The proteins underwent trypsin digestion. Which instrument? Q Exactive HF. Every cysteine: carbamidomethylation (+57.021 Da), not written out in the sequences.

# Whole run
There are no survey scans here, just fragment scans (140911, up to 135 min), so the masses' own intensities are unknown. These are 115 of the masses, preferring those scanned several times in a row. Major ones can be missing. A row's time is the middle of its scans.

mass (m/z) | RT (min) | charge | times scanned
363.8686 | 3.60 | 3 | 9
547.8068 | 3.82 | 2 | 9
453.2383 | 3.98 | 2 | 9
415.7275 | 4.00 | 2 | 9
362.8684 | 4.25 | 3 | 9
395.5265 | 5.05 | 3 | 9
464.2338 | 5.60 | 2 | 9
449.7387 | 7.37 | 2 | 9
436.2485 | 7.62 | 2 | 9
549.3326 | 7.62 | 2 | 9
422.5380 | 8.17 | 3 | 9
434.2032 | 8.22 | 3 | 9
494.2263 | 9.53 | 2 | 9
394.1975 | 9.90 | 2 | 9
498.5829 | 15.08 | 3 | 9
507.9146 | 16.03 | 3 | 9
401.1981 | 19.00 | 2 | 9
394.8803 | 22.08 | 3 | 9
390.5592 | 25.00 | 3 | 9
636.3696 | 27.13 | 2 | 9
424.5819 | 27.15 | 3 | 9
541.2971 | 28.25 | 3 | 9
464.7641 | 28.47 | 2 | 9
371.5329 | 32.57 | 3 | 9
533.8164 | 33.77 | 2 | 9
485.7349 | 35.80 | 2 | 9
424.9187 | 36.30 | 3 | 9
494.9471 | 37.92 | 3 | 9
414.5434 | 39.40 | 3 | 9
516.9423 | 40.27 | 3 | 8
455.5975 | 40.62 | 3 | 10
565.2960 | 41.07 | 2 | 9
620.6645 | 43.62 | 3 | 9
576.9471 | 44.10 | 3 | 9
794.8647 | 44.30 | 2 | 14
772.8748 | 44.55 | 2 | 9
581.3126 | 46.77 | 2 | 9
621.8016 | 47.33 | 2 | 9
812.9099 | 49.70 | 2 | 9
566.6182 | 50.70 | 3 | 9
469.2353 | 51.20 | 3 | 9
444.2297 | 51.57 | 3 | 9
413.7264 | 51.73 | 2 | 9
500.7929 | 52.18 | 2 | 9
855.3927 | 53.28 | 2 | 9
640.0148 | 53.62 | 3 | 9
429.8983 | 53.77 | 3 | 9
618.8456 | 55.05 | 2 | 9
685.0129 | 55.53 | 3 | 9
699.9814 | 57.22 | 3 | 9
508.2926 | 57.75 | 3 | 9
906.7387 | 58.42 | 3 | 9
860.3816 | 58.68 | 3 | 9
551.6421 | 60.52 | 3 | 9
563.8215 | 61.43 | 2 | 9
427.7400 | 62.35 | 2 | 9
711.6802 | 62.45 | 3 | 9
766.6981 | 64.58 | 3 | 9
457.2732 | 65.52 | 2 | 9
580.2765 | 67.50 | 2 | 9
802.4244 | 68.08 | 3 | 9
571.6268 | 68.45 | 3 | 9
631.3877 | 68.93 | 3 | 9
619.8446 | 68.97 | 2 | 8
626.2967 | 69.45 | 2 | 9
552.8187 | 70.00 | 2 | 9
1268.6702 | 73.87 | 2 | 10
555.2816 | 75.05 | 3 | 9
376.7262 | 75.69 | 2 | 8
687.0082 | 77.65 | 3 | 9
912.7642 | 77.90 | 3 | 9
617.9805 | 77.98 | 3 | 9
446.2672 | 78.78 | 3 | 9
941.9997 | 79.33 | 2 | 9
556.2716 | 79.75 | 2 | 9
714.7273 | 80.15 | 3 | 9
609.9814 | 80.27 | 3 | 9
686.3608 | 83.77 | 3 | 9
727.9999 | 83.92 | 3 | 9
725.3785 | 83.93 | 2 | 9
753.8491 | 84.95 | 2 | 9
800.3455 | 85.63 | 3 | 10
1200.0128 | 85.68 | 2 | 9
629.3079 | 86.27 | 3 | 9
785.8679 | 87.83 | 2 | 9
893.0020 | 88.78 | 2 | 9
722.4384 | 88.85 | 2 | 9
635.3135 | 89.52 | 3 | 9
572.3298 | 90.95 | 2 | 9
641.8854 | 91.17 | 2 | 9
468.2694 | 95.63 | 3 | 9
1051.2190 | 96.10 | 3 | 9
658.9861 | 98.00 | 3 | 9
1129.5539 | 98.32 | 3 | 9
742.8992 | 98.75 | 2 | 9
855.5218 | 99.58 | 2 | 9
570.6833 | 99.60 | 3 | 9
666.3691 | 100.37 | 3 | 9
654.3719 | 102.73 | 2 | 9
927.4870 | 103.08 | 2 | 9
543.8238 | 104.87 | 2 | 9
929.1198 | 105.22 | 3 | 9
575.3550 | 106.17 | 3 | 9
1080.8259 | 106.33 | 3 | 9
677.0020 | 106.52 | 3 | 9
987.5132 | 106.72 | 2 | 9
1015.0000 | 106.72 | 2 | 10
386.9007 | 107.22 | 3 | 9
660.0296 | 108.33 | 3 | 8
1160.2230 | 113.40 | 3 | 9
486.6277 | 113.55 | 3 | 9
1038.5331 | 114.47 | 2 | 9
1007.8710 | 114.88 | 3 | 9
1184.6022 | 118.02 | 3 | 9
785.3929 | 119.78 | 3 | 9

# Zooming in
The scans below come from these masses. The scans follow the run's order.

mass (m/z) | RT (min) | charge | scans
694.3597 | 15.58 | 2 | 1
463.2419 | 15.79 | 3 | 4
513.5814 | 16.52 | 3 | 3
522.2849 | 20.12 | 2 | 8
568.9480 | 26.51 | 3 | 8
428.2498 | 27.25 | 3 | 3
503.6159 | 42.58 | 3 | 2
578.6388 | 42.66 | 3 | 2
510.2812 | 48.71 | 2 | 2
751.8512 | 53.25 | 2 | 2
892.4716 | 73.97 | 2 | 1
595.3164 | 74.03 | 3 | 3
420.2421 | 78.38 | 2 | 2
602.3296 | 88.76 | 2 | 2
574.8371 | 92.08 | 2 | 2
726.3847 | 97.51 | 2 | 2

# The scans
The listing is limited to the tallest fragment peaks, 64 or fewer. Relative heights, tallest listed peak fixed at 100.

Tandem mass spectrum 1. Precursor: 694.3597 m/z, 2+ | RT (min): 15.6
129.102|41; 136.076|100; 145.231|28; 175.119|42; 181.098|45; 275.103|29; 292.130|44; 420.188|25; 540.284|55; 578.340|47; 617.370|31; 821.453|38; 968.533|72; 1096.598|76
Proposed sequence: YQQFKDFQKR
Estimated confidence: 99%
Not ruled out: none
What each peak is:
129.102|41 = ?; 136.076|100 = imm(Y); 145.231|28 = ?; 175.119|42 = y1; 181.098|45 = ?; 275.103|29 = b2-NH3; 292.130|44 = b2; 420.188|25 = b3; 540.284|55 = y8-NH3++; 578.340|47 = y4; 617.370|31 = ?; 821.453|38 = y6; 968.533|72 = y7; 1096.598|76 = y8

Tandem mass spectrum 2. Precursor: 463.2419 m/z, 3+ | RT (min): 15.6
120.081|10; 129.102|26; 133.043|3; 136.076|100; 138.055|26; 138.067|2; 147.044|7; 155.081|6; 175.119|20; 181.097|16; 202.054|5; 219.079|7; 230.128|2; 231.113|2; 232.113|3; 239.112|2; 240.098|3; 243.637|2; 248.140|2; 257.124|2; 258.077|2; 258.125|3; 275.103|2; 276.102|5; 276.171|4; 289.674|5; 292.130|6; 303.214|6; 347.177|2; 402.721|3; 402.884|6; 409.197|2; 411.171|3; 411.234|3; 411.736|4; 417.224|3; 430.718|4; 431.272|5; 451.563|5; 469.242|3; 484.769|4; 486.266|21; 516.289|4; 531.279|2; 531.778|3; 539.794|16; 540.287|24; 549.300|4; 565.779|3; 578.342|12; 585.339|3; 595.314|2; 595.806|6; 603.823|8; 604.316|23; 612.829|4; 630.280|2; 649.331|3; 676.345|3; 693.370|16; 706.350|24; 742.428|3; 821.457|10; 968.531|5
The same neutral mass as scan 1, at another charge and at about the same time. Recurring here: that scan's b2, y1, y4, y6 and y7.
Proposed sequence: YQQFKDFQKR
Estimated confidence: 99%
Not ruled out: none
What each peak is:
120.081|10 = imm(F); 129.102|26 = ?; 133.043|3 = ?; 136.076|100 = imm(Y); 138.055|26 = ?; 138.067|2 = ?; 147.044|7 = ?; 155.081|6 = ?; 175.119|20 = y1; 181.097|16 = ?; 202.054|5 = ?; 219.079|7 = ?; 230.128|2 = ?; 231.113|2 = ?; 232.113|3 = ?; 239.112|2 = ?; 240.098|3 = ?; 243.637|2 = ?; 248.140|2 = ?; 257.124|2 = int. QQ; 258.077|2 = ?; 258.125|3 = ?; 275.103|2 = b2-NH3; 276.102|5 = ?; 276.171|4 = int. FK; 289.674|5 = y4++; 292.130|6 = b2; 303.214|6 = y2; 347.177|2 = ?; 402.721|3 = y6-NH3++; 402.884|6 = ?; 409.197|2 = ?; 411.171|3 = ?; 411.234|3 = y6++; 411.736|4 = ?; 417.224|3 = ?; 430.718|4 = ?; 431.272|5 = y3; 451.563|5 = ?; 469.242|3 = ?; 484.769|4 = y7++; 486.266|21 = ?; 516.289|4 = ?; 531.279|2 = ?; 531.778|3 = ?; 539.794|16 = y8-H2O++; 540.287|24 = y8-NH3++; 549.300|4 = ?; 565.779|3 = ?; 578.342|12 = y4; 585.339|3 = ?; 595.314|2 = ?; 595.806|6 = ?; 603.823|8 = y9-H2O++; 604.316|23 = y9-NH3++; 612.829|4 = y9++; 630.280|2 = ?; 649.331|3 = ?; 676.345|3 = y5-NH3; 693.370|16 = y5; 706.350|24 = ?; 742.428|3 = ?; 821.457|10 = y6; 968.531|5 = y7

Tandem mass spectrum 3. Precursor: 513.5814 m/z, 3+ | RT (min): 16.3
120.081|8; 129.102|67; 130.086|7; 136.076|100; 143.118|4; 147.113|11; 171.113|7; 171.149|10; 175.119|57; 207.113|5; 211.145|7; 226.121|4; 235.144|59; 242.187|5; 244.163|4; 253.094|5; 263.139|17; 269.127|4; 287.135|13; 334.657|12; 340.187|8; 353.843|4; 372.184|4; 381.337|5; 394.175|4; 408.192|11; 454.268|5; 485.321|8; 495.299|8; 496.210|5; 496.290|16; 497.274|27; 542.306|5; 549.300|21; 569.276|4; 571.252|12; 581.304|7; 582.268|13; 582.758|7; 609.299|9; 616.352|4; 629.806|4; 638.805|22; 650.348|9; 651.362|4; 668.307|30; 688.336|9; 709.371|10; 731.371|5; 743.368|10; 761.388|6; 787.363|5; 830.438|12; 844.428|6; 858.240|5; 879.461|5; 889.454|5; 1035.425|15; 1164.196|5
Proposed sequence: YVLKDDHPYCTK
Estimated confidence: 99%
Not ruled out: none
What each peak is:
120.081|8 = ?; 129.102|67 = y1-H2O; 130.086|7 = y1-NH3; 136.076|100 = imm(Y); 143.118|4 = ?; 147.113|11 = y1; 171.113|7 = ?; 171.149|10 = ?; 175.119|57 = ?; 207.113|5 = ?; 211.145|7 = ?; 226.121|4 = ?; 235.144|59 = a2; 242.187|5 = int. LK; 244.163|4 = ?; 253.094|5 = int. DH; 263.139|17 = b2; 269.127|4 = ?; 287.135|13 = ?; 334.657|12 = y5++; 340.187|8 = ?; 353.843|4 = ?; 372.184|4 = ?; 381.337|5 = ?; 394.175|4 = ?; 408.192|11 = y3; 454.268|5 = ?; 485.321|8 = ?; 495.299|8 = ?; 496.210|5 = ?; 496.290|16 = ?; 497.274|27 = ?; 542.306|5 = ?; 549.300|21 = ?; 569.276|4 = ?; 571.252|12 = y4; 581.304|7 = ?; 582.268|13 = y9++; 582.758|7 = ?; 609.299|9 = ?; 616.352|4 = ?; 629.806|4 = y10-H2O++; 638.805|22 = y10++; 650.348|9 = ?; 651.362|4 = ?; 668.307|30 = y5; 688.336|9 = y11++; 709.371|10 = ?; 731.371|5 = ?; 743.368|10 = ?; 761.388|6 = ?; 787.363|5 = y6-H2O; 830.438|12 = ?; 844.428|6 = ?; 858.240|5 = ?; 879.461|5 = ?; 889.454|5 = ?; 1035.425|15 = y8; 1164.196|5 = ?

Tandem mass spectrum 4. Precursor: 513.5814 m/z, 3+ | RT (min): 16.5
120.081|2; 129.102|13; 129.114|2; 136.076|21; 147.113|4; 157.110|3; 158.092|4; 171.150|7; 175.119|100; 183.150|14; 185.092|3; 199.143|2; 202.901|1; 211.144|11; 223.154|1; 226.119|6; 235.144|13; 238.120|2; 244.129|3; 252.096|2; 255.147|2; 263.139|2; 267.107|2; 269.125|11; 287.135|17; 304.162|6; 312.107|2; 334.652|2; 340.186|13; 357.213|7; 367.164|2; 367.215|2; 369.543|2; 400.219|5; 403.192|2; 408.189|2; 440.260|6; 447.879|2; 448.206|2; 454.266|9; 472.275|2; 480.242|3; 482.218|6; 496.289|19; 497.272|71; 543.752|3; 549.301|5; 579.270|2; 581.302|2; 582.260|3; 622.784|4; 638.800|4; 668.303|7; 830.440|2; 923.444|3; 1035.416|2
Same precursor as scan 3 and at about the same time. The peaks in common include that scan's b2, y1, y3, y5, y5++, y8, y9++ and y10++.
Proposed sequence: YVLKDDHPYCTK
Estimated confidence: 90%
Not ruled out: none
What each peak is:
120.081|2 = ?; 129.102|13 = y1-H2O; 129.114|2 = ?; 136.076|21 = imm(Y); 147.113|4 = y1; 157.110|3 = ?; 158.092|4 = ?; 171.150|7 = ?; 175.119|100 = ?; 183.150|14 = ?; 185.092|3 = ?; 199.143|2 = ?; 202.901|1 = ?; 211.144|11 = ?; 223.154|1 = ?; 226.119|6 = ?; 235.144|13 = a2; 238.120|2 = ?; 244.129|3 = ?; 252.096|2 = ?; 255.147|2 = ?; 263.139|2 = b2; 267.107|2 = ?; 269.125|11 = ?; 287.135|17 = ?; 304.162|6 = ?; 312.107|2 = ?; 334.652|2 = y5++; 340.186|13 = ?; 357.213|7 = ?; 367.164|2 = ?; 367.215|2 = ?; 369.543|2 = ?; 400.219|5 = ?; 403.192|2 = ?; 408.189|2 = y3; 440.260|6 = ?; 447.879|2 = ?; 448.206|2 = ?; 454.266|9 = ?; 472.275|2 = ?; 480.242|3 = ?; 482.218|6 = ?; 496.289|19 = ?; 497.272|71 = ?; 543.752|3 = ?; 549.301|5 = ?; 579.270|2 = ?; 581.302|2 = ?; 582.260|3 = y9++; 622.784|4 = ?; 638.800|4 = y10++; 668.303|7 = y5; 830.440|2 = ?; 923.444|3 = ?; 1035.416|2 = y8

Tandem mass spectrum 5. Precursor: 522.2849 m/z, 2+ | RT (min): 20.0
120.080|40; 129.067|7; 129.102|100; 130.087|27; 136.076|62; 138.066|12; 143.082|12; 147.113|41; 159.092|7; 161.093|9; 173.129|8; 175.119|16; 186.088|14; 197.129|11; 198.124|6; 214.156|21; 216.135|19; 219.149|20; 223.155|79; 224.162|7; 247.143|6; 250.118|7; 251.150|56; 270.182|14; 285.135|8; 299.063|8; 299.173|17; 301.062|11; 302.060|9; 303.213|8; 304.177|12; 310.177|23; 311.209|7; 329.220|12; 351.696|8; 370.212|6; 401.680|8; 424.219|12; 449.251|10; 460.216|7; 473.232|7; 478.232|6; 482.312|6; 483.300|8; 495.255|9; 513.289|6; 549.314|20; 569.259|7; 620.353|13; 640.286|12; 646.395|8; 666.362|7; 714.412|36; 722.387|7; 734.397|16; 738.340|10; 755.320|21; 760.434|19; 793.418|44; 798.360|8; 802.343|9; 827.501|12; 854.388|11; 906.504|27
Proposed sequence: HLANLANYK
Estimated confidence: 99%
Not ruled out: none
What each peak is:
120.080|40 = ?; 129.067|7 = ?; 129.102|100 = y1-H2O; 130.087|27 = y1-NH3; 136.076|62 = imm(Y); 138.066|12 = ?; 143.082|12 = ?; 147.113|41 = y1; 159.092|7 = ?; 161.093|9 = ?; 173.129|8 = ?; 175.119|16 = ?; 186.088|14 = int. AN; 197.129|11 = ?; 198.124|6 = ?; 214.156|21 = ?; 216.135|19 = ?; 219.149|20 = ?; 223.155|79 = a2; 224.162|7 = ?; 247.143|6 = ?; 250.118|7 = ?; 251.150|56 = b2; 270.182|14 = ?; 285.135|8 = ?; 299.063|8 = ?; 299.173|17 = int. LAN; 301.062|11 = ?; 302.060|9 = ?; 303.213|8 = ?; 304.177|12 = b3-H2O; 310.177|23 = y2; 311.209|7 = ?; 329.220|12 = ?; 351.696|8 = ?; 370.212|6 = ?; 401.680|8 = ?; 424.219|12 = y3; 449.251|10 = ?; 460.216|7 = ?; 473.232|7 = ?; 478.232|6 = y4-NH3; 482.312|6 = ?; 483.300|8 = ?; 495.255|9 = y4; 513.289|6 = ?; 549.314|20 = b5; 569.259|7 = ?; 620.353|13 = b6; 640.286|12 = ?; 646.395|8 = ?; 666.362|7 = ?; 714.412|36 = ?; 722.387|7 = y6; 734.397|16 = b7; 738.340|10 = ?; 755.320|21 = ?; 760.434|19 = ?; 793.418|44 = y7; 798.360|8 = ?; 802.343|9 = ?; 827.501|12 = ?; 854.388|11 = ?; 906.504|27 = y8

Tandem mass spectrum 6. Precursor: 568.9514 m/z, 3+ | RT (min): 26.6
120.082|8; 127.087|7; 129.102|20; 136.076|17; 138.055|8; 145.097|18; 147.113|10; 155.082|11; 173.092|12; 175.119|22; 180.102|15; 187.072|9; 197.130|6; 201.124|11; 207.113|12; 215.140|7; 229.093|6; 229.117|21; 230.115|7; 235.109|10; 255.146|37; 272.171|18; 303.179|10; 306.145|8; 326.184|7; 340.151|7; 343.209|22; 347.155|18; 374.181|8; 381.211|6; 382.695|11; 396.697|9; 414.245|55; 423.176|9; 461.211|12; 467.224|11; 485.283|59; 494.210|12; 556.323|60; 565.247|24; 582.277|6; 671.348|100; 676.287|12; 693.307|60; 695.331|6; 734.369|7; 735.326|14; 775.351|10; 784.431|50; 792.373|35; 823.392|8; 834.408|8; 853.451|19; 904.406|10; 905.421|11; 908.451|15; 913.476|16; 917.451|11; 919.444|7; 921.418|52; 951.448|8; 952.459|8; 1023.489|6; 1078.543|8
Proposed sequence: NNGHAAQVEIDAAAAPR
Estimated confidence: 99%
Not ruled out: none
What each peak is:
120.082|8 = ?; 127.087|7 = ?; 129.102|20 = ?; 136.076|17 = ?; 138.055|8 = ?; 145.097|18 = ?; 147.113|10 = ?; 155.082|11 = ?; 173.092|12 = ?; 175.119|22 = y1; 180.102|15 = ?; 187.072|9 = int. DA; 197.130|6 = ?; 201.124|11 = int. VE-CO; 207.113|12 = ?; 215.140|7 = ?; 229.093|6 = b2; 229.117|21 = int. VE; 230.115|7 = ?; 235.109|10 = ?; 255.146|37 = y2-NH3; 272.171|18 = y2; 303.179|10 = ?; 306.145|8 = ?; 326.184|7 = y3-NH3; 340.151|7 = ?; 343.209|22 = y3; 347.155|18 = b7++; 374.181|8 = ?; 381.211|6 = ?; 382.695|11 = ?; 396.697|9 = ?; 414.245|55 = y4; 423.176|9 = b4; 461.211|12 = b9++; 467.224|11 = ?; 485.283|59 = y5; 494.210|12 = b5; 556.323|60 = y6; 565.247|24 = b6; 582.277|6 = ?; 671.348|100 = y7; 676.287|12 = b7-NH3; 693.307|60 = b7; 695.331|6 = ?; 734.369|7 = ?; 735.326|14 = ?; 775.351|10 = b8-NH3; 784.431|50 = y8; 792.373|35 = b8; 823.392|8 = ?; 834.408|8 = ?; 853.451|19 = ?; 904.406|10 = ?; 905.421|11 = ?; 908.451|15 = ?; 913.476|16 = y9; 917.451|11 = ?; 919.444|7 = ?; 921.418|52 = b9; 951.448|8 = ?; 952.459|8 = ?; 1023.489|6 = ?; 1078.543|8 = ?

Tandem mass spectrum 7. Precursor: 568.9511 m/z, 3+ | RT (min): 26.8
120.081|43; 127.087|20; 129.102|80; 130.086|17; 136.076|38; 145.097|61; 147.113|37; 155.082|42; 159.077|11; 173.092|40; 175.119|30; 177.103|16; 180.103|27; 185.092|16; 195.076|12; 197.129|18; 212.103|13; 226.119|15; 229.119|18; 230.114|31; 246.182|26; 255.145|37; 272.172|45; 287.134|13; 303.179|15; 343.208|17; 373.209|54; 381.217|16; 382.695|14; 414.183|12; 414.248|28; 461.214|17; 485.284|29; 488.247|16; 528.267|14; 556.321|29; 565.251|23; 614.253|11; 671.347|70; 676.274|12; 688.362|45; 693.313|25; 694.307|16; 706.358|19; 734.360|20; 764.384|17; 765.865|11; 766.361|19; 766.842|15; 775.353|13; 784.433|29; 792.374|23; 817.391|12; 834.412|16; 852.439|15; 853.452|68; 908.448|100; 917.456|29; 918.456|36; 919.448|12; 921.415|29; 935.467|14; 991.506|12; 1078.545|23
Same precursor as scan 6 and at about the same time. The peaks in common include scan 6's y1, y2, y3, y4, y5, y6, y7 and y8.
Proposed sequence: NNGHAAQVEIDAAAAPR
Estimated confidence: 99%
Not ruled out: none
What each peak is:
120.081|43 = ?; 127.087|20 = ?; 129.102|80 = ?; 130.086|17 = ?; 136.076|38 = ?; 145.097|61 = ?; 147.113|37 = ?; 155.082|42 = ?; 159.077|11 = ?; 173.092|40 = ?; 175.119|30 = y1; 177.103|16 = ?; 180.103|27 = ?; 185.092|16 = ?; 195.076|12 = ?; 197.129|18 = ?; 212.103|13 = ?; 226.119|15 = ?; 229.119|18 = ?; 230.114|31 = ?; 246.182|26 = ?; 255.145|37 = y2-NH3; 272.172|45 = y2; 287.134|13 = ?; 303.179|15 = ?; 343.208|17 = y3; 373.209|54 = ?; 381.217|16 = ?; 382.695|14 = ?; 414.183|12 = ?; 414.248|28 = y4; 461.214|17 = b9++; 485.284|29 = y5; 488.247|16 = ?; 528.267|14 = ?; 556.321|29 = y6; 565.251|23 = b6; 614.253|11 = ?; 671.347|70 = y7; 676.274|12 = b7-NH3; 688.362|45 = ?; 693.313|25 = b7; 694.307|16 = ?; 706.358|19 = ?; 734.360|20 = ?; 764.384|17 = a8; 765.865|11 = b16++; 766.361|19 = b16++ iso1; 766.842|15 = ?; 775.353|13 = b8-NH3; 784.433|29 = y8; 792.374|23 = b8; 817.391|12 = ?; 834.412|16 = ?; 852.439|15 = ?; 853.452|68 = ?; 908.448|100 = ?; 917.456|29 = ?; 918.456|36 = ?; 919.448|12 = ?; 921.415|29 = b9; 935.467|14 = ?; 991.506|12 = ?; 1078.545|23 = ?

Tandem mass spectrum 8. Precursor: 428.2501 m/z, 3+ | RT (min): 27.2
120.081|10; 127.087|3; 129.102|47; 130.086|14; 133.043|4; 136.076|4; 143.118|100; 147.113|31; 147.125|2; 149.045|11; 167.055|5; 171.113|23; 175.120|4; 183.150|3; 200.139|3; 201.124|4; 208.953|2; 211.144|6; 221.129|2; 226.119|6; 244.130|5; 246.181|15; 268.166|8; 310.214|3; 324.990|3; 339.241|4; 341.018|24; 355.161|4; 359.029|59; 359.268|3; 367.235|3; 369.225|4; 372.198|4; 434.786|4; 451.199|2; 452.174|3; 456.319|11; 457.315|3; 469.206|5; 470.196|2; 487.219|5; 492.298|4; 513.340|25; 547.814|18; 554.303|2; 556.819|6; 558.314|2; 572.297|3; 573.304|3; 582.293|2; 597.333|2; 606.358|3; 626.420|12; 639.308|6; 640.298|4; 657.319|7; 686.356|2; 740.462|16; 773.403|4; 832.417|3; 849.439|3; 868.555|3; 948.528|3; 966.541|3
Proposed sequence: AVEDKNLGPLVK
Estimated confidence: 99%
Not ruled out: none
What each peak is:
120.081|10 = ?; 127.087|3 = ?; 129.102|47 = y1-H2O; 130.086|14 = y1-NH3; 133.043|4 = ?; 136.076|4 = ?; 143.118|100 = a2; 147.113|31 = y1; 147.125|2 = ?; 149.045|11 = ?; 167.055|5 = ?; 171.113|23 = b2; 175.120|4 = ?; 183.150|3 = int. PL-CO; 200.139|3 = ?; 201.124|4 = ?; 208.953|2 = ?; 211.144|6 = int. PL; 221.129|2 = ?; 226.119|6 = ?; 244.130|5 = int. DK; 246.181|15 = y2; 268.166|8 = int. LGP; 310.214|3 = int. PLV; 324.990|3 = ?; 339.241|4 = ?; 341.018|24 = ?; 355.161|4 = ?; 359.029|59 = ?; 359.268|3 = y3; 367.235|3 = int. GPLV; 369.225|4 = ?; 372.198|4 = ?; 434.786|4 = y8++; 451.199|2 = ?; 452.174|3 = ?; 456.319|11 = y4; 457.315|3 = ?; 469.206|5 = ?; 470.196|2 = ?; 487.219|5 = ?; 492.298|4 = y9++; 513.340|25 = y5; 547.814|18 = y10-H2O++; 554.303|2 = ?; 556.819|6 = y10++; 558.314|2 = ?; 572.297|3 = ?; 573.304|3 = ?; 582.293|2 = ?; 597.333|2 = ?; 606.358|3 = y11++; 626.420|12 = y6; 639.308|6 = b6-H2O; 640.298|4 = b6-NH3; 657.319|7 = b6; 686.356|2 = ?; 740.462|16 = y7; 773.403|4 = ?; 832.417|3 = ?; 849.439|3 = ?; 868.555|3 = y8; 948.528|3 = ?; 966.541|3 = ?

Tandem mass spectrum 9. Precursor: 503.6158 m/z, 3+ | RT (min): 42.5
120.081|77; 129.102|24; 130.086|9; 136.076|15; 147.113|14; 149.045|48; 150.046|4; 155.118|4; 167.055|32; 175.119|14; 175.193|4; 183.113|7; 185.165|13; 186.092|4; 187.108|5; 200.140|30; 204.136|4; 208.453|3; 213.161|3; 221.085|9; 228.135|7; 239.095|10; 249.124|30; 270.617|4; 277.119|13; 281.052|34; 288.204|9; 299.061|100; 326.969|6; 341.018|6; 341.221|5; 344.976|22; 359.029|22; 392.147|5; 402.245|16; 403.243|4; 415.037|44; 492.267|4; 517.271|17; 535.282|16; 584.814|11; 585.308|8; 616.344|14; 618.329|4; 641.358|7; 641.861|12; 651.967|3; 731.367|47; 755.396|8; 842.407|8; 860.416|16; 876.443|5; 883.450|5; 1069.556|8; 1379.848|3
Proposed sequence: NLLVSVQHRWEK
Estimated confidence: 90%
Not ruled out: none
What each peak is:
120.081|77 = ?; 129.102|24 = y1-H2O; 130.086|9 = y1-NH3; 136.076|15 = ?; 147.113|14 = y1; 149.045|48 = ?; 150.046|4 = ?; 155.118|4 = ?; 167.055|32 = ?; 175.119|14 = ?; 175.193|4 = ?; 183.113|7 = ?; 185.165|13 = ?; 186.092|4 = ?; 187.108|5 = ?; 200.140|30 = a2; 204.136|4 = ?; 208.453|3 = ?; 213.161|3 = ?; 221.085|9 = ?; 228.135|7 = b2; 239.095|10 = ?; 249.124|30 = ?; 270.617|4 = ?; 277.119|13 = ?; 281.052|34 = ?; 288.204|9 = ?; 299.061|100 = ?; 326.969|6 = ?; 341.018|6 = ?; 341.221|5 = b3; 344.976|22 = ?; 359.029|22 = ?; 392.147|5 = ?; 402.245|16 = ?; 403.243|4 = ?; 415.037|44 = ?; 492.267|4 = ?; 517.271|17 = ?; 535.282|16 = y8++; 584.814|11 = y9++; 585.308|8 = ?; 616.344|14 = ?; 618.329|4 = y4; 641.358|7 = y10++; 641.861|12 = y10++ iso1; 651.967|3 = ?; 731.367|47 = ?; 755.396|8 = y5; 842.407|8 = ?; 860.416|16 = ?; 876.443|5 = ?; 883.450|5 = y6; 1069.556|8 = y8; 1379.848|3 = ?

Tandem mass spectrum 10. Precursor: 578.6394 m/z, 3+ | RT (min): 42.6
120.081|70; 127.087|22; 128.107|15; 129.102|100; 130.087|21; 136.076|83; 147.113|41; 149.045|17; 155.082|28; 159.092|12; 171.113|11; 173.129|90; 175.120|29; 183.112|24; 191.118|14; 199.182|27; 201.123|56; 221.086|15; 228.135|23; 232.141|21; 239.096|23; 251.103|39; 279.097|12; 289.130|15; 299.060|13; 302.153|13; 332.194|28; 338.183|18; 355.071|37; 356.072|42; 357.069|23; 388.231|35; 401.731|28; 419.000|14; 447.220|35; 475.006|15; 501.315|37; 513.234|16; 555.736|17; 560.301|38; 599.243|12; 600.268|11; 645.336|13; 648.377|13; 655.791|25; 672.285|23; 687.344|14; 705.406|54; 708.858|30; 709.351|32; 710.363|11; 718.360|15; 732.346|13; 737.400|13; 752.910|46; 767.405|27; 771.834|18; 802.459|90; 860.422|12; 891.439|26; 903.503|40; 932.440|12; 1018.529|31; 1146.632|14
Proposed sequence: VTVQCKDTPGFIVNR
Estimated confidence: 99%
Not ruled out: none
What each peak is:
120.081|70 = imm(F); 127.087|22 = ?; 128.107|15 = ?; 129.102|100 = ?; 130.087|21 = ?; 136.076|83 = ?; 147.113|41 = ?; 149.045|17 = ?; 155.082|28 = ?; 159.092|12 = ?; 171.113|11 = ?; 173.129|90 = a2; 175.120|29 = y1; 183.112|24 = b2-H2O; 191.118|14 = ?; 199.182|27 = ?; 201.123|56 = b2; 221.086|15 = ?; 228.135|23 = ?; 232.141|21 = ?; 239.096|23 = ?; 251.103|39 = ?; 279.097|12 = ?; 289.130|15 = ?; 299.060|13 = ?; 302.153|13 = int. PGF; 332.194|28 = ?; 338.183|18 = ?; 355.071|37 = ?; 356.072|42 = ?; 357.069|23 = ?; 388.231|35 = y3; 401.731|28 = y7++; 419.000|14 = ?; 447.220|35 = ?; 475.006|15 = ?; 501.315|37 = y4; 513.234|16 = ?; 555.736|17 = ?; 560.301|38 = ?; 599.243|12 = ?; 600.268|11 = ?; 645.336|13 = ?; 648.377|13 = y5; 655.791|25 = ?; 672.285|23 = ?; 687.344|14 = ?; 705.406|54 = y6; 708.858|30 = y12-H2O++; 709.351|32 = y12-NH3++; 710.363|11 = ?; 718.360|15 = ?; 732.346|13 = ?; 737.400|13 = ?; 752.910|46 = ?; 767.405|27 = y13++; 771.834|18 = ?; 802.459|90 = y7; 860.422|12 = ?; 891.439|26 = ?; 903.503|40 = y8; 932.440|12 = b8; 1018.529|31 = y9; 1146.632|14 = y10

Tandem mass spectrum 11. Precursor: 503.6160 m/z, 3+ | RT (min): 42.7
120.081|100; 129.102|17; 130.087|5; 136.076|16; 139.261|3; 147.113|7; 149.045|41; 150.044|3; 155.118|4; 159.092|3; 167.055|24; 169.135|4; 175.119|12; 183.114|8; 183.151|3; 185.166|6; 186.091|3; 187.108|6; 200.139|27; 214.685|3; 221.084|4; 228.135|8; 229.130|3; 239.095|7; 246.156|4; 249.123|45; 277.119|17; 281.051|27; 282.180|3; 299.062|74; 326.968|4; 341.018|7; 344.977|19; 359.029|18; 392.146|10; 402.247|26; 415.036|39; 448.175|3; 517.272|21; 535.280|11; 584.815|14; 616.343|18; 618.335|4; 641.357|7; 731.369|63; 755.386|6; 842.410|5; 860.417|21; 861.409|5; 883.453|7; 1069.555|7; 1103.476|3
The same precursor as scan 9 and at about the same time. The peaks in common include that scan's b2, y1, y4, y6, y8, y8++, y9++ and y10++.
Proposed sequence: NLLVSVQHRWEK
Estimated confidence: 90%
Not ruled out: none
What each peak is:
120.081|100 = ?; 129.102|17 = y1-H2O; 130.087|5 = y1-NH3; 136.076|16 = ?; 139.261|3 = ?; 147.113|7 = y1; 149.045|41 = ?; 150.044|3 = ?; 155.118|4 = ?; 159.092|3 = imm(W); 167.055|24 = ?; 169.135|4 = ?; 175.119|12 = ?; 183.114|8 = ?; 183.151|3 = ?; 185.166|6 = ?; 186.091|3 = ?; 187.108|6 = ?; 200.139|27 = a2; 214.685|3 = ?; 221.084|4 = ?; 228.135|8 = b2; 229.130|3 = ?; 239.095|7 = ?; 246.156|4 = ?; 249.123|45 = ?; 277.119|17 = ?; 281.051|27 = ?; 282.180|3 = ?; 299.062|74 = ?; 326.968|4 = ?; 341.018|7 = ?; 344.977|19 = ?; 359.029|18 = ?; 392.146|10 = ?; 402.247|26 = ?; 415.036|39 = ?; 448.175|3 = ?; 517.272|21 = ?; 535.280|11 = y8++; 584.815|14 = y9++; 616.343|18 = ?; 618.335|4 = y4; 641.357|7 = y10++; 731.369|63 = ?; 755.386|6 = ?; 842.410|5 = ?; 860.417|21 = ?; 861.409|5 = ?; 883.453|7 = y6; 1069.555|7 = y8; 1103.476|3 = ?

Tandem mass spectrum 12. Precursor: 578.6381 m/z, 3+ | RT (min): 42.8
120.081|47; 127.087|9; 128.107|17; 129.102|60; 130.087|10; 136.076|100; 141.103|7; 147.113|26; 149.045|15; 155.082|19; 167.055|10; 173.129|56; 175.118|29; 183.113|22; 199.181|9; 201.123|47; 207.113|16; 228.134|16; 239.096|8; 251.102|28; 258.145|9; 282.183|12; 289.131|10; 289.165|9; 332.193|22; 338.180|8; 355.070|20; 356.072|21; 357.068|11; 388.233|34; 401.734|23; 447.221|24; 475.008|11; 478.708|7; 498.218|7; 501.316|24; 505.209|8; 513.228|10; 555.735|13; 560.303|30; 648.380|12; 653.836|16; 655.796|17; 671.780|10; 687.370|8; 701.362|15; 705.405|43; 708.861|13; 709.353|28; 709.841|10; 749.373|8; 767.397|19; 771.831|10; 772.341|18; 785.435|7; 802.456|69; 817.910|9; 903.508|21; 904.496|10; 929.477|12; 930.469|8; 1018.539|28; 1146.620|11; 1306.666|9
The same precursor as scan 10 and at about the same time. Shared peaks include scan 10's y5, y6, y7, y7++, y8, y9, y10 and y13++.
Proposed sequence: VTVQCKDTPGFIVNR
Estimated confidence: 99%
Not ruled out: none
What each peak is:
120.081|47 = imm(F); 127.087|9 = int. PG-CO; 128.107|17 = ?; 129.102|60 = ?; 130.087|10 = ?; 136.076|100 = ?; 141.103|7 = ?; 147.113|26 = ?; 149.045|15 = ?; 155.082|19 = int. PG; 167.055|10 = ?; 173.129|56 = a2; 175.118|29 = y1; 183.113|22 = b2-H2O; 199.181|9 = ?; 201.123|47 = b2; 207.113|16 = ?; 228.134|16 = int. VQ; 239.096|8 = ?; 251.102|28 = ?; 258.145|9 = ?; 282.183|12 = b3-H2O; 289.131|10 = int. CK; 289.165|9 = y2; 332.193|22 = ?; 338.180|8 = ?; 355.070|20 = ?; 356.072|21 = ?; 357.068|11 = ?; 388.233|34 = y3; 401.734|23 = y7++; 447.221|24 = ?; 475.008|11 = ?; 478.708|7 = ?; 498.218|7 = ?; 501.316|24 = y4; 505.209|8 = int. CKDT; 513.228|10 = ?; 555.735|13 = ?; 560.303|30 = ?; 648.380|12 = y5; 653.836|16 = y11++; 655.796|17 = ?; 671.780|10 = ?; 687.370|8 = ?; 701.362|15 = ?; 705.405|43 = y6; 708.861|13 = y12-H2O++; 709.353|28 = y12-NH3++; 709.841|10 = ?; 749.373|8 = ?; 767.397|19 = y13++; 771.831|10 = ?; 772.341|18 = ?; 785.435|7 = y7-NH3; 802.456|69 = y7; 817.910|9 = y14++; 903.508|21 = y8; 904.496|10 = ?; 929.477|12 = ?; 930.469|8 = ?; 1018.539|28 = y9; 1146.620|11 = y10; 1306.666|9 = y11

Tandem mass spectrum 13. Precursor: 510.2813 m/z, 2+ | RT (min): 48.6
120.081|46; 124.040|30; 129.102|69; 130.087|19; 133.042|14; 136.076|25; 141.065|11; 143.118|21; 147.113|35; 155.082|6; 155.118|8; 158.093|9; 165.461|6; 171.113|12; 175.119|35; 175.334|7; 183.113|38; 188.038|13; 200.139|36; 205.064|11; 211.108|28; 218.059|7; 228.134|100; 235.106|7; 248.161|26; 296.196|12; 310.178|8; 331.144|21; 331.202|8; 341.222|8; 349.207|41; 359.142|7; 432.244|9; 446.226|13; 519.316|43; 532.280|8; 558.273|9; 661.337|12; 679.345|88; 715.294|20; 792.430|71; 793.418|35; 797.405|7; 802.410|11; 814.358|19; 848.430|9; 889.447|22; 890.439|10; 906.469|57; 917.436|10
Proposed sequence: INICGLTTK
Estimated confidence: 99%
Not ruled out: none
What each peak is:
120.081|46 = ?; 124.040|30 = ?; 129.102|69 = y1-H2O; 130.087|19 = y1-NH3; 133.042|14 = imm(C(cam)); 136.076|25 = ?; 141.065|11 = ?; 143.118|21 = int. GL-CO; 147.113|35 = y1; 155.082|6 = ?; 155.118|8 = ?; 158.093|9 = ?; 165.461|6 = ?; 171.113|12 = int. GL; 175.119|35 = ?; 175.334|7 = ?; 183.113|38 = ?; 188.038|13 = ?; 200.139|36 = a2; 205.064|11 = ?; 211.108|28 = b2-NH3; 218.059|7 = int. CG; 228.134|100 = b2; 235.106|7 = ?; 248.161|26 = y2; 296.196|12 = ?; 310.178|8 = ?; 331.144|21 = int. ICG; 331.202|8 = y3-H2O; 341.222|8 = b3; 349.207|41 = y3; 359.142|7 = ?; 432.244|9 = ?; 446.226|13 = ?; 519.316|43 = y5; 532.280|8 = ?; 558.273|9 = b5; 661.337|12 = y6-H2O; 679.345|88 = y6; 715.294|20 = ?; 792.430|71 = y7; 793.418|35 = ?; 797.405|7 = ?; 802.410|11 = ?; 814.358|19 = ?; 848.430|9 = ?; 889.447|22 = y8-NH3; 890.439|10 = ?; 906.469|57 = y8; 917.436|10 = ?

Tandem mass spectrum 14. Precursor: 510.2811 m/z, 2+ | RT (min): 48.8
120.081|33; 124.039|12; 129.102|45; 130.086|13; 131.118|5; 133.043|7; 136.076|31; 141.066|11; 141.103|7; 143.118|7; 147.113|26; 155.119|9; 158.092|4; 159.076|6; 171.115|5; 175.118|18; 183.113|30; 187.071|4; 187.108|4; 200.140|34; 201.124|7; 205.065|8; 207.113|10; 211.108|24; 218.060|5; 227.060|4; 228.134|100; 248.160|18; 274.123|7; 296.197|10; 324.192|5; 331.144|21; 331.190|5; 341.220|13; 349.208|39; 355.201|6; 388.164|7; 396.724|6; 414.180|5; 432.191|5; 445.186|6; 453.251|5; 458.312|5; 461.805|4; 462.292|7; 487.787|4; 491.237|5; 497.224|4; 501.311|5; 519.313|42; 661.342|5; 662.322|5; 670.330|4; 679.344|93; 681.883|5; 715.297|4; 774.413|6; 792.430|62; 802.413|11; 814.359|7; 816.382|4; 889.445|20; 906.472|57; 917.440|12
The same precursor as scan 13 and at about the same time. The peaks in common include that scan's b3, y1, y2, y3, y5, y6, y7 and y8.
Proposed sequence: INICGLTTK
Estimated confidence: 99%
Not ruled out: none
What each peak is:
120.081|33 = ?; 124.039|12 = ?; 129.102|45 = y1-H2O; 130.086|13 = y1-NH3; 131.118|5 = ?; 133.043|7 = imm(C(cam)); 136.076|31 = ?; 141.066|11 = ?; 141.103|7 = ?; 143.118|7 = int. GL-CO; 147.113|26 = y1; 155.119|9 = ?; 158.092|4 = ?; 159.076|6 = ?; 171.115|5 = int. GL; 175.118|18 = ?; 183.113|30 = ?; 187.071|4 = ?; 187.108|4 = ?; 200.140|34 = a2; 201.124|7 = ?; 205.065|8 = ?; 207.113|10 = ?; 211.108|24 = b2-NH3; 218.060|5 = int. CG; 227.060|4 = ?; 228.134|100 = b2; 248.160|18 = y2; 274.123|7 = int. IC; 296.197|10 = ?; 324.192|5 = b3-NH3; 331.144|21 = int. ICG; 331.190|5 = ?; 341.220|13 = b3; 349.208|39 = y3; 355.201|6 = ?; 388.164|7 = int. NIC; 396.724|6 = ?; 414.180|5 = ?; 432.191|5 = int. CGLT; 445.186|6 = int. NICG; 453.251|5 = ?; 458.312|5 = ?; 461.805|4 = ?; 462.292|7 = y4; 487.787|4 = ?; 491.237|5 = ?; 497.224|4 = ?; 501.311|5 = ?; 519.313|42 = y5; 661.342|5 = ?; 662.322|5 = y6-NH3; 670.330|4 = ?; 679.344|93 = y6; 681.883|5 = ?; 715.297|4 = ?; 774.413|6 = y7-H2O; 792.430|62 = y7; 802.413|11 = ?; 814.359|7 = ?; 816.382|4 = ?; 889.445|20 = y8-NH3; 906.472|57 = y8; 917.440|12 = ?

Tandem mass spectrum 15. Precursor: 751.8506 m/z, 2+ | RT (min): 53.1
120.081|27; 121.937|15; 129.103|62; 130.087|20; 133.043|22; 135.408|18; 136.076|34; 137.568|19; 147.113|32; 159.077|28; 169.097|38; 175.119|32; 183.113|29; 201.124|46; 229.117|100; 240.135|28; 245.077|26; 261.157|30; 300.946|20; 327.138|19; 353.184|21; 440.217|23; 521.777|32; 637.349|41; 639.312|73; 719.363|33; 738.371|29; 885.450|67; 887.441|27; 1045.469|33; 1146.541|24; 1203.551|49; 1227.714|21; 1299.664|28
Proposed sequence: LDAGTCFVNTYNK
Estimated confidence: 99%
Not ruled out: none
What each peak is:
120.081|27 = imm(F); 121.937|15 = ?; 129.103|62 = y1-H2O; 130.087|20 = y1-NH3; 133.043|22 = imm(C(cam)); 135.408|18 = ?; 136.076|34 = imm(Y); 137.568|19 = ?; 147.113|32 = y1; 159.077|28 = int. GT; 169.097|38 = ?; 175.119|32 = ?; 183.113|29 = ?; 201.124|46 = a2; 229.117|100 = b2; 240.135|28 = ?; 245.077|26 = ?; 261.157|30 = y2; 300.946|20 = ?; 327.138|19 = ?; 353.184|21 = ?; 440.217|23 = b5-H2O; 521.777|32 = ?; 637.349|41 = ?; 639.312|73 = y5; 719.363|33 = ?; 738.371|29 = y6; 885.450|67 = y7; 887.441|27 = ?; 1045.469|33 = y8; 1146.541|24 = y9; 1203.551|49 = y10; 1227.714|21 = ?; 1299.664|28 = ?

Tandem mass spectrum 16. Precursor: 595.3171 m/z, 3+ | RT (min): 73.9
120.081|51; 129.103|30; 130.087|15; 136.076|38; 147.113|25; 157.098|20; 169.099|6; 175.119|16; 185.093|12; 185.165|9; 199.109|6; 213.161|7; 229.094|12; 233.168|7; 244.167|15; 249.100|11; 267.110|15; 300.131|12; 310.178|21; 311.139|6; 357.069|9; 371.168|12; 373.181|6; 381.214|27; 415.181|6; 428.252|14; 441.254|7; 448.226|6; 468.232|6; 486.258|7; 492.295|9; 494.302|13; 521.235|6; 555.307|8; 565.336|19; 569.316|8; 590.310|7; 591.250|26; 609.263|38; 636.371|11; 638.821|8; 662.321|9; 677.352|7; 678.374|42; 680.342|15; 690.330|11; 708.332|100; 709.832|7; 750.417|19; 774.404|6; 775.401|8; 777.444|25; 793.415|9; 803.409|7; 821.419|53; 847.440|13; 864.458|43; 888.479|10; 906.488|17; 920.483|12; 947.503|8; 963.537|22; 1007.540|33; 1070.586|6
Proposed sequence: EHGGLDVLVNNAAIAYK
Estimated confidence: 99%
Not ruled out: none
What each peak is:
120.081|51 = ?; 129.103|30 = y1-H2O; 130.087|15 = y1-NH3; 136.076|38 = imm(Y); 147.113|25 = y1; 157.098|20 = ?; 169.099|6 = ?; 175.119|16 = ?; 185.093|12 = ?; 185.165|9 = int. VL-CO; 199.109|6 = ?; 213.161|7 = int. VL; 229.094|12 = int. NN; 233.168|7 = ?; 244.167|15 = ?; 249.100|11 = b2-H2O; 267.110|15 = b2; 300.131|12 = int. NNA; 310.178|21 = y2; 311.139|6 = ?; 357.069|9 = ?; 371.168|12 = int. NNAA; 373.181|6 = ?; 381.214|27 = y3; 415.181|6 = ?; 428.252|14 = ?; 441.254|7 = ?; 448.226|6 = ?; 468.232|6 = ?; 486.258|7 = ?; 492.295|9 = ?; 494.302|13 = y4; 521.235|6 = ?; 555.307|8 = ?; 565.336|19 = y5; 569.316|8 = ?; 590.310|7 = ?; 591.250|26 = b6-H2O; 609.263|38 = b6; 636.371|11 = y6; 638.821|8 = ?; 662.321|9 = ?; 677.352|7 = ?; 678.374|42 = ?; 680.342|15 = a7; 690.330|11 = b7-H2O; 708.332|100 = b7; 709.832|7 = ?; 750.417|19 = y7; 774.404|6 = ?; 775.401|8 = ?; 777.444|25 = ?; 793.415|9 = ?; 803.409|7 = b8-H2O; 821.419|53 = b8; 847.440|13 = y8-NH3; 864.458|43 = y8; 888.479|10 = ?; 906.488|17 = ?; 920.483|12 = b9; 947.503|8 = ?; 963.537|22 = y9; 1007.540|33 = ?; 1070.586|6 = ?

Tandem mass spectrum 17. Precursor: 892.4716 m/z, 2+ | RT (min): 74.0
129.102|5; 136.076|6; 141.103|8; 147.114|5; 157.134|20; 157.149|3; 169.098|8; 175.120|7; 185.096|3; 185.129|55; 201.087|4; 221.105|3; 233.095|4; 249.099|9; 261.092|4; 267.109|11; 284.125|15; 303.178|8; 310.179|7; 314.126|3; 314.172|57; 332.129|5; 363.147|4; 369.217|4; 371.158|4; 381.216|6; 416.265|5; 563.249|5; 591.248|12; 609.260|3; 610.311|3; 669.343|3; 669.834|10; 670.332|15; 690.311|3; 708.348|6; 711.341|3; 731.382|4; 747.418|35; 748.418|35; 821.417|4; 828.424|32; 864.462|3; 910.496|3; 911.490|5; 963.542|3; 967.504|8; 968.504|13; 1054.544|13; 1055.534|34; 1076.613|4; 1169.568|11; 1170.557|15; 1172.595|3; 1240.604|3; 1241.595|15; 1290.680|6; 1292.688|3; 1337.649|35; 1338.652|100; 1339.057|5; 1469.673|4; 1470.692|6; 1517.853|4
Same neutral mass as scan 16, in a different charge state and at about the same time. Shared peaks include that scan's b6, b7, b8, y1, y2, y3, y8 and y9.
Proposed sequence: EHGGLDVLVNNAAIAYK
Estimated confidence: 90%
Not ruled out: none
What each peak is:
129.102|5 = y1-H2O; 136.076|6 = imm(Y); 141.103|8 = ?; 147.114|5 = y1; 157.134|20 = ?; 157.149|3 = ?; 169.098|8 = ?; 175.120|7 = ?; 185.096|3 = ?; 185.129|55 = ?; 201.087|4 = ?; 221.105|3 = ?; 233.095|4 = ?; 249.099|9 = b2-H2O; 261.092|4 = ?; 267.109|11 = b2; 284.125|15 = ?; 303.178|8 = ?; 310.179|7 = y2; 314.126|3 = ?; 314.172|57 = ?; 332.129|5 = ?; 363.147|4 = b4-H2O; 369.217|4 = ?; 371.158|4 = ?; 381.216|6 = y3; 416.265|5 = ?; 563.249|5 = ?; 591.248|12 = b6-H2O; 609.260|3 = b6; 610.311|3 = b12++; 669.343|3 = ?; 669.834|10 = ?; 670.332|15 = ?; 690.311|3 = b7-H2O; 708.348|6 = b7; 711.341|3 = ?; 731.382|4 = ?; 747.418|35 = ?; 748.418|35 = ?; 821.417|4 = b8; 828.424|32 = ?; 864.462|3 = y8; 910.496|3 = ?; 911.490|5 = ?; 963.542|3 = y9; 967.504|8 = ?; 968.504|13 = ?; 1054.544|13 = ?; 1055.534|34 = ?; 1076.613|4 = y10; 1169.568|11 = ?; 1170.557|15 = ?; 1172.595|3 = ?; 1240.604|3 = ?; 1241.595|15 = ?; 1290.680|6 = ?; 1292.688|3 = ?; 1337.649|35 = ?; 1338.652|100 = ?; 1339.057|5 = ?; 1469.673|4 = ?; 1470.692|6 = ?; 1517.853|4 = y15
Further peaks fit a co-eluting peptide: LAEMPADSGYPAYLGAR, charge 2, m/z 891.43; its peaks: y1 at 175.120, b2 at 185.129, y3 at 303.178, b3 at 314.172, y4 at 416.265, y7 at 747.418, y9 at 967.504, y10 at 1054.544, y11 at 1169.568, y12 at 1240.604, y13 at 1337.649

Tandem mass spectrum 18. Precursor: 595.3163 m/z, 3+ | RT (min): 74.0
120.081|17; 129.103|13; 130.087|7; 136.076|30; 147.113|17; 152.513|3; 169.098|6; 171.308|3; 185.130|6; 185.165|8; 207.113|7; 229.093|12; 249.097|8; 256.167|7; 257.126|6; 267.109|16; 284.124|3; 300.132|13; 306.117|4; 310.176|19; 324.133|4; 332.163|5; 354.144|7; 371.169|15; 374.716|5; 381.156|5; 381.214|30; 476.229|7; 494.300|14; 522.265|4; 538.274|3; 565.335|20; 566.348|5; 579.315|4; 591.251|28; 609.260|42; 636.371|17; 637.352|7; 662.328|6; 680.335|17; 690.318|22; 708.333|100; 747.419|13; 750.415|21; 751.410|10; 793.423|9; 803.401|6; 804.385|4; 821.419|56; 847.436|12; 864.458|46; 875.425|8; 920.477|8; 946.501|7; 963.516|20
The same neutral mass as scan 17, in a different charge state and at about the same time. The peaks in common include that scan's b2, b6, b7, b8, y1, y2, y3 and y8.
Proposed sequence: EHGGLDVLVNNAAIAYK
Estimated confidence: 99%
Not ruled out: none
What each peak is:
120.081|17 = ?; 129.103|13 = y1-H2O; 130.087|7 = y1-NH3; 136.076|30 = imm(Y); 147.113|17 = y1; 152.513|3 = ?; 169.098|6 = ?; 171.308|3 = ?; 185.130|6 = int. AI; 185.165|8 = ?; 207.113|7 = ?; 229.093|12 = int. NN; 249.097|8 = b2-H2O; 256.167|7 = int. AAI; 257.126|6 = int. NAA; 267.109|16 = b2; 284.124|3 = ?; 300.132|13 = int. NNA; 306.117|4 = b3-H2O; 310.176|19 = y2; 324.133|4 = b3; 332.163|5 = ?; 354.144|7 = ?; 371.169|15 = int. NNAA; 374.716|5 = ?; 381.156|5 = b4; 381.214|30 = y3; 476.229|7 = b5-H2O; 494.300|14 = y4; 522.265|4 = ?; 538.274|3 = ?; 565.335|20 = y5; 566.348|5 = ?; 579.315|4 = ?; 591.251|28 = b6-H2O; 609.260|42 = b6; 636.371|17 = y6; 637.352|7 = y12-NH3++; 662.328|6 = ?; 680.335|17 = a7; 690.318|22 = b7-H2O; 708.333|100 = b7; 747.419|13 = ?; 750.415|21 = y7; 751.410|10 = ?; 793.423|9 = a8; 803.401|6 = b8-H2O; 804.385|4 = ?; 821.419|56 = b8; 847.436|12 = y8-NH3; 864.458|46 = y8; 875.425|8 = ?; 920.477|8 = b9; 946.501|7 = y9-NH3; 963.516|20 = y9

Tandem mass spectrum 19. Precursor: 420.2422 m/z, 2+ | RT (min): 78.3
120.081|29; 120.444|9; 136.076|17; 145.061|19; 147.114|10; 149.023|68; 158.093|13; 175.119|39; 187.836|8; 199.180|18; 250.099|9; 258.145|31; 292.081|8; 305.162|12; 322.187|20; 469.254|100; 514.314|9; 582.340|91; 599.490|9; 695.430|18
Proposed sequence: SGLIFFR
Estimated confidence: 98%
Not ruled out: none
What each peak is:
120.081|29 = imm(F); 120.444|9 = ?; 136.076|17 = ?; 145.061|19 = b2; 147.114|10 = ?; 149.023|68 = ?; 158.093|13 = y1-NH3; 175.119|39 = y1; 187.836|8 = ?; 199.180|18 = ?; 250.099|9 = ?; 258.145|31 = b3; 292.081|8 = ?; 305.162|12 = y2-NH3; 322.187|20 = y2; 469.254|100 = y3; 514.314|9 = ?; 582.340|91 = y4; 599.490|9 = ?; 695.430|18 = y5

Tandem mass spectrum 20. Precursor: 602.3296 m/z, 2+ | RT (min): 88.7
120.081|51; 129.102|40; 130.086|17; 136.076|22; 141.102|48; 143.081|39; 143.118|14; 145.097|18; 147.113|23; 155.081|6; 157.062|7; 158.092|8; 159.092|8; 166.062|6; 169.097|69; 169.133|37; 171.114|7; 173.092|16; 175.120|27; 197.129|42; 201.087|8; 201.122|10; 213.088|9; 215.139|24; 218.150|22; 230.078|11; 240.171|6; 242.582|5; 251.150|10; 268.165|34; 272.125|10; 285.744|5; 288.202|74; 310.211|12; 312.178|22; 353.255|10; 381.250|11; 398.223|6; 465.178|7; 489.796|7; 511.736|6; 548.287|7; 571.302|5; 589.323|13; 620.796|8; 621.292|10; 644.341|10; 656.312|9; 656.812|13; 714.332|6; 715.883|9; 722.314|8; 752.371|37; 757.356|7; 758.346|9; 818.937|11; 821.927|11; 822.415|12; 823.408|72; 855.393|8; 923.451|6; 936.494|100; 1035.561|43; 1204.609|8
Proposed sequence: APVLAYWDIR
Estimated confidence: 99%
Not ruled out: none
What each peak is:
120.081|51 = ?; 129.102|40 = ?; 130.086|17 = ?; 136.076|22 = imm(Y); 141.102|48 = a2; 143.081|39 = ?; 143.118|14 = ?; 145.097|18 = ?; 147.113|23 = ?; 155.081|6 = ?; 157.062|7 = ?; 158.092|8 = y1-NH3; 159.092|8 = imm(W); 166.062|6 = ?; 169.097|69 = b2; 169.133|37 = int. PV-CO; 171.114|7 = ?; 173.092|16 = ?; 175.120|27 = y1; 197.129|42 = int. PV; 201.087|8 = ?; 201.122|10 = ?; 213.088|9 = ?; 215.139|24 = ?; 218.150|22 = ?; 230.078|11 = ?; 240.171|6 = a3; 242.582|5 = ?; 251.150|10 = ?; 268.165|34 = b3; 272.125|10 = ?; 285.744|5 = ?; 288.202|74 = y2; 310.211|12 = int. PVL; 312.178|22 = ?; 353.255|10 = a4; 381.250|11 = b4; 398.223|6 = ?; 465.178|7 = int. YWD; 489.796|7 = ?; 511.736|6 = ?; 548.287|7 = ?; 571.302|5 = y4-H2O; 589.323|13 = ?; 620.796|8 = ?; 621.292|10 = ?; 644.341|10 = ?; 656.312|9 = ?; 656.812|13 = ?; 714.332|6 = ?; 715.883|9 = ?; 722.314|8 = ?; 752.371|37 = y5; 757.356|7 = ?; 758.346|9 = ?; 818.937|11 = ?; 821.927|11 = ?; 822.415|12 = ?; 823.408|72 = y6; 855.393|8 = ?; 923.451|6 = ?; 936.494|100 = y7; 1035.561|43 = y8; 1204.609|8 = ?

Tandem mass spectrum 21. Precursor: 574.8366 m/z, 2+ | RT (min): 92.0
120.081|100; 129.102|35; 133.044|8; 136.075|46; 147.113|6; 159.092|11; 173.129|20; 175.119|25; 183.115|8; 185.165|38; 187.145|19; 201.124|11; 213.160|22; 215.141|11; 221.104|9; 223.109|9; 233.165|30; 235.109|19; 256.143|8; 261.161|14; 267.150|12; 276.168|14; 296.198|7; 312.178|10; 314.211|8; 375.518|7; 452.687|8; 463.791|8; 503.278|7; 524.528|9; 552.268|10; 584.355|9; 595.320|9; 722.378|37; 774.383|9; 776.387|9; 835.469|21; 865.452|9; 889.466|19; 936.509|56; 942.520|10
Proposed sequence: VLTLGIFETR
Estimated confidence: 90%
Not ruled out: none
What each peak is:
120.081|100 = imm(F); 129.102|35 = ?; 133.044|8 = ?; 136.075|46 = ?; 147.113|6 = ?; 159.092|11 = ?; 173.129|20 = ?; 175.119|25 = y1; 183.115|8 = ?; 185.165|38 = a2; 187.145|19 = int. LT-CO; 201.124|11 = ?; 213.160|22 = b2; 215.141|11 = int. LT; 221.104|9 = ?; 223.109|9 = ?; 233.165|30 = int. IF-CO; 235.109|19 = ?; 256.143|8 = ?; 261.161|14 = int. IF; 267.150|12 = ?; 276.168|14 = y2; 296.198|7 = b3-H2O; 312.178|10 = ?; 314.211|8 = b3; 375.518|7 = ?; 452.687|8 = ?; 463.791|8 = ?; 503.278|7 = ?; 524.528|9 = ?; 552.268|10 = y4; 584.355|9 = ?; 595.320|9 = ?; 722.378|37 = y6; 774.383|9 = ?; 776.387|9 = ?; 835.469|21 = y7; 865.452|9 = ?; 889.466|19 = ?; 936.509|56 = y8; 942.520|10 = ?

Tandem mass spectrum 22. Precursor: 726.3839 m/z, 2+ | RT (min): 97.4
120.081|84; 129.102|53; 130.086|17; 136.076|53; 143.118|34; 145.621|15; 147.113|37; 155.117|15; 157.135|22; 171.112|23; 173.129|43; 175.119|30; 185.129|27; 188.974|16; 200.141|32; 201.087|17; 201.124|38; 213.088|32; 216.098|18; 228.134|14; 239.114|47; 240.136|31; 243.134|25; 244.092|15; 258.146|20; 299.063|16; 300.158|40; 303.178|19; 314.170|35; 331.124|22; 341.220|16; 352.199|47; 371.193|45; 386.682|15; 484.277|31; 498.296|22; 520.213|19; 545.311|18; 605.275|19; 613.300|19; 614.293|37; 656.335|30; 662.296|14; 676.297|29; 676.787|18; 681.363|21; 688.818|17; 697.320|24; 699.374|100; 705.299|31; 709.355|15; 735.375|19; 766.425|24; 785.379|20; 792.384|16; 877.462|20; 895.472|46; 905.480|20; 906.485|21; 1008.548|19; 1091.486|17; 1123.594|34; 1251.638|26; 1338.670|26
Proposed sequence: LSGADIETYLLEK
Estimated confidence: 99%
Not ruled out: none
What each peak is:
120.081|84 = ?; 129.102|53 = y1-H2O; 130.086|17 = y1-NH3; 136.076|53 = imm(Y); 143.118|34 = ?; 145.621|15 = ?; 147.113|37 = y1; 155.117|15 = ?; 157.135|22 = ?; 171.112|23 = ?; 173.129|43 = a2; 175.119|30 = ?; 185.129|27 = ?; 188.974|16 = ?; 200.141|32 = ?; 201.087|17 = ?; 201.124|38 = b2; 213.088|32 = ?; 216.098|18 = int. SGA; 228.134|14 = ?; 239.114|47 = ?; 240.136|31 = b3-H2O; 243.134|25 = ?; 244.092|15 = int. GAD; 258.146|20 = b3; 299.063|16 = ?; 300.158|40 = ?; 303.178|19 = ?; 314.170|35 = ?; 331.124|22 = int. SGAD; 341.220|16 = ?; 352.199|47 = ?; 371.193|45 = ?; 386.682|15 = ?; 484.277|31 = ?; 498.296|22 = ?; 520.213|19 = ?; 545.311|18 = ?; 605.275|19 = ?; 613.300|19 = ?; 614.293|37 = ?; 656.335|30 = ?; 662.296|14 = ?; 676.297|29 = ?; 676.787|18 = ?; 681.363|21 = ?; 688.818|17 = ?; 697.320|24 = ?; 699.374|100 = ?; 705.299|31 = ?; 709.355|15 = ?; 735.375|19 = ?; 766.425|24 = y6; 785.379|20 = ?; 792.384|16 = ?; 877.462|20 = y7-H2O; 895.472|46 = y7; 905.480|20 = ?; 906.485|21 = ?; 1008.548|19 = y8; 1091.486|17 = ?; 1123.594|34 = y9; 1251.638|26 = y11; 1338.670|26 = y12

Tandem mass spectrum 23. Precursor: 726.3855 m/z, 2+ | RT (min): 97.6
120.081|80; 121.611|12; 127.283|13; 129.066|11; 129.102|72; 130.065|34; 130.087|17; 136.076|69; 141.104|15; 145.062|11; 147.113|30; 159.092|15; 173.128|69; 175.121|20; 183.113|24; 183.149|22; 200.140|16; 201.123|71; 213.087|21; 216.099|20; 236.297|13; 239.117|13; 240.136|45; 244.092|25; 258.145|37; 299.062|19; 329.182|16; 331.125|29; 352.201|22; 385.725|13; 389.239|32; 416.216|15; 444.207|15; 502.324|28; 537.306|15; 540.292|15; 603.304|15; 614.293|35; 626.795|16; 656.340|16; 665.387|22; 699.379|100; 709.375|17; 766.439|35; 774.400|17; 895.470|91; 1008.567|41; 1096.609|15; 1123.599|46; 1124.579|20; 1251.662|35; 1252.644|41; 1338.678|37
Same precursor as scan 22 and at about the same time. Recurring here: that scan's b3, y1, y6, y7, y8, y9, y11 and y12.
Proposed sequence: LSGADIETYLLEK
Estimated confidence: 99%
Not ruled out: none
What each peak is:
120.081|80 = ?; 121.611|12 = ?; 127.283|13 = ?; 129.066|11 = int. GA; 129.102|72 = y1-H2O; 130.065|34 = ?; 130.087|17 = y1-NH3; 136.076|69 = imm(Y); 141.104|15 = ?; 145.062|11 = int. SG; 147.113|30 = y1; 159.092|15 = ?; 173.128|69 = a2; 175.121|20 = ?; 183.113|24 = b2-H2O; 183.149|22 = ?; 200.140|16 = ?; 201.123|71 = b2; 213.087|21 = ?; 216.099|20 = int. SGA; 236.297|13 = ?; 239.117|13 = ?; 240.136|45 = b3-H2O; 244.092|25 = int. GAD; 258.145|37 = b3; 299.062|19 = ?; 329.182|16 = b4; 331.125|29 = int. SGAD; 352.201|22 = ?; 385.725|13 = ?; 389.239|32 = y3; 416.216|15 = a5; 444.207|15 = b5; 502.324|28 = y4; 537.306|15 = ?; 540.292|15 = ?; 603.304|15 = ?; 614.293|35 = ?; 626.795|16 = ?; 656.340|16 = ?; 665.387|22 = y5; 699.379|100 = ?; 709.375|17 = ?; 766.439|35 = y6; 774.400|17 = ?; 895.470|91 = y7; 1008.567|41 = y8; 1096.609|15 = ?; 1123.599|46 = y9; 1124.579|20 = ?; 1251.662|35 = y11; 1252.644|41 = ?; 1338.678|37 = y12

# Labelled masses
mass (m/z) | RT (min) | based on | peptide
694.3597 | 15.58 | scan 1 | YQQFKDFQKR
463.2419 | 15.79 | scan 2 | YQQFKDFQKR
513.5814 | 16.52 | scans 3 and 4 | YVLKDDHPYCTK
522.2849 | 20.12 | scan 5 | HLANLANYK
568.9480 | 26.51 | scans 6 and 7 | NNGHAAQVEIDAAAAPR
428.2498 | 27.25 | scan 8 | AVEDKNLGPLVK
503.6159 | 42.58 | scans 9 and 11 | NLLVSVQHRWEK
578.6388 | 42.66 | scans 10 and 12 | VTVQCKDTPGFIVNR
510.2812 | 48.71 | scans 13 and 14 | INICGLTTK
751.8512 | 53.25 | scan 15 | LDAGTCFVNTYNK
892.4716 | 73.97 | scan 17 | EHGGLDVLVNNAAIAYK
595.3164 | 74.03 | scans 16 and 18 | EHGGLDVLVNNAAIAYK
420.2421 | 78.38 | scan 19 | SGLIFFR
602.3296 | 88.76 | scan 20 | APVLAYWDIR
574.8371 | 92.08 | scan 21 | VLTLGIFETR
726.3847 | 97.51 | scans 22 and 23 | LSGADIETYLLEK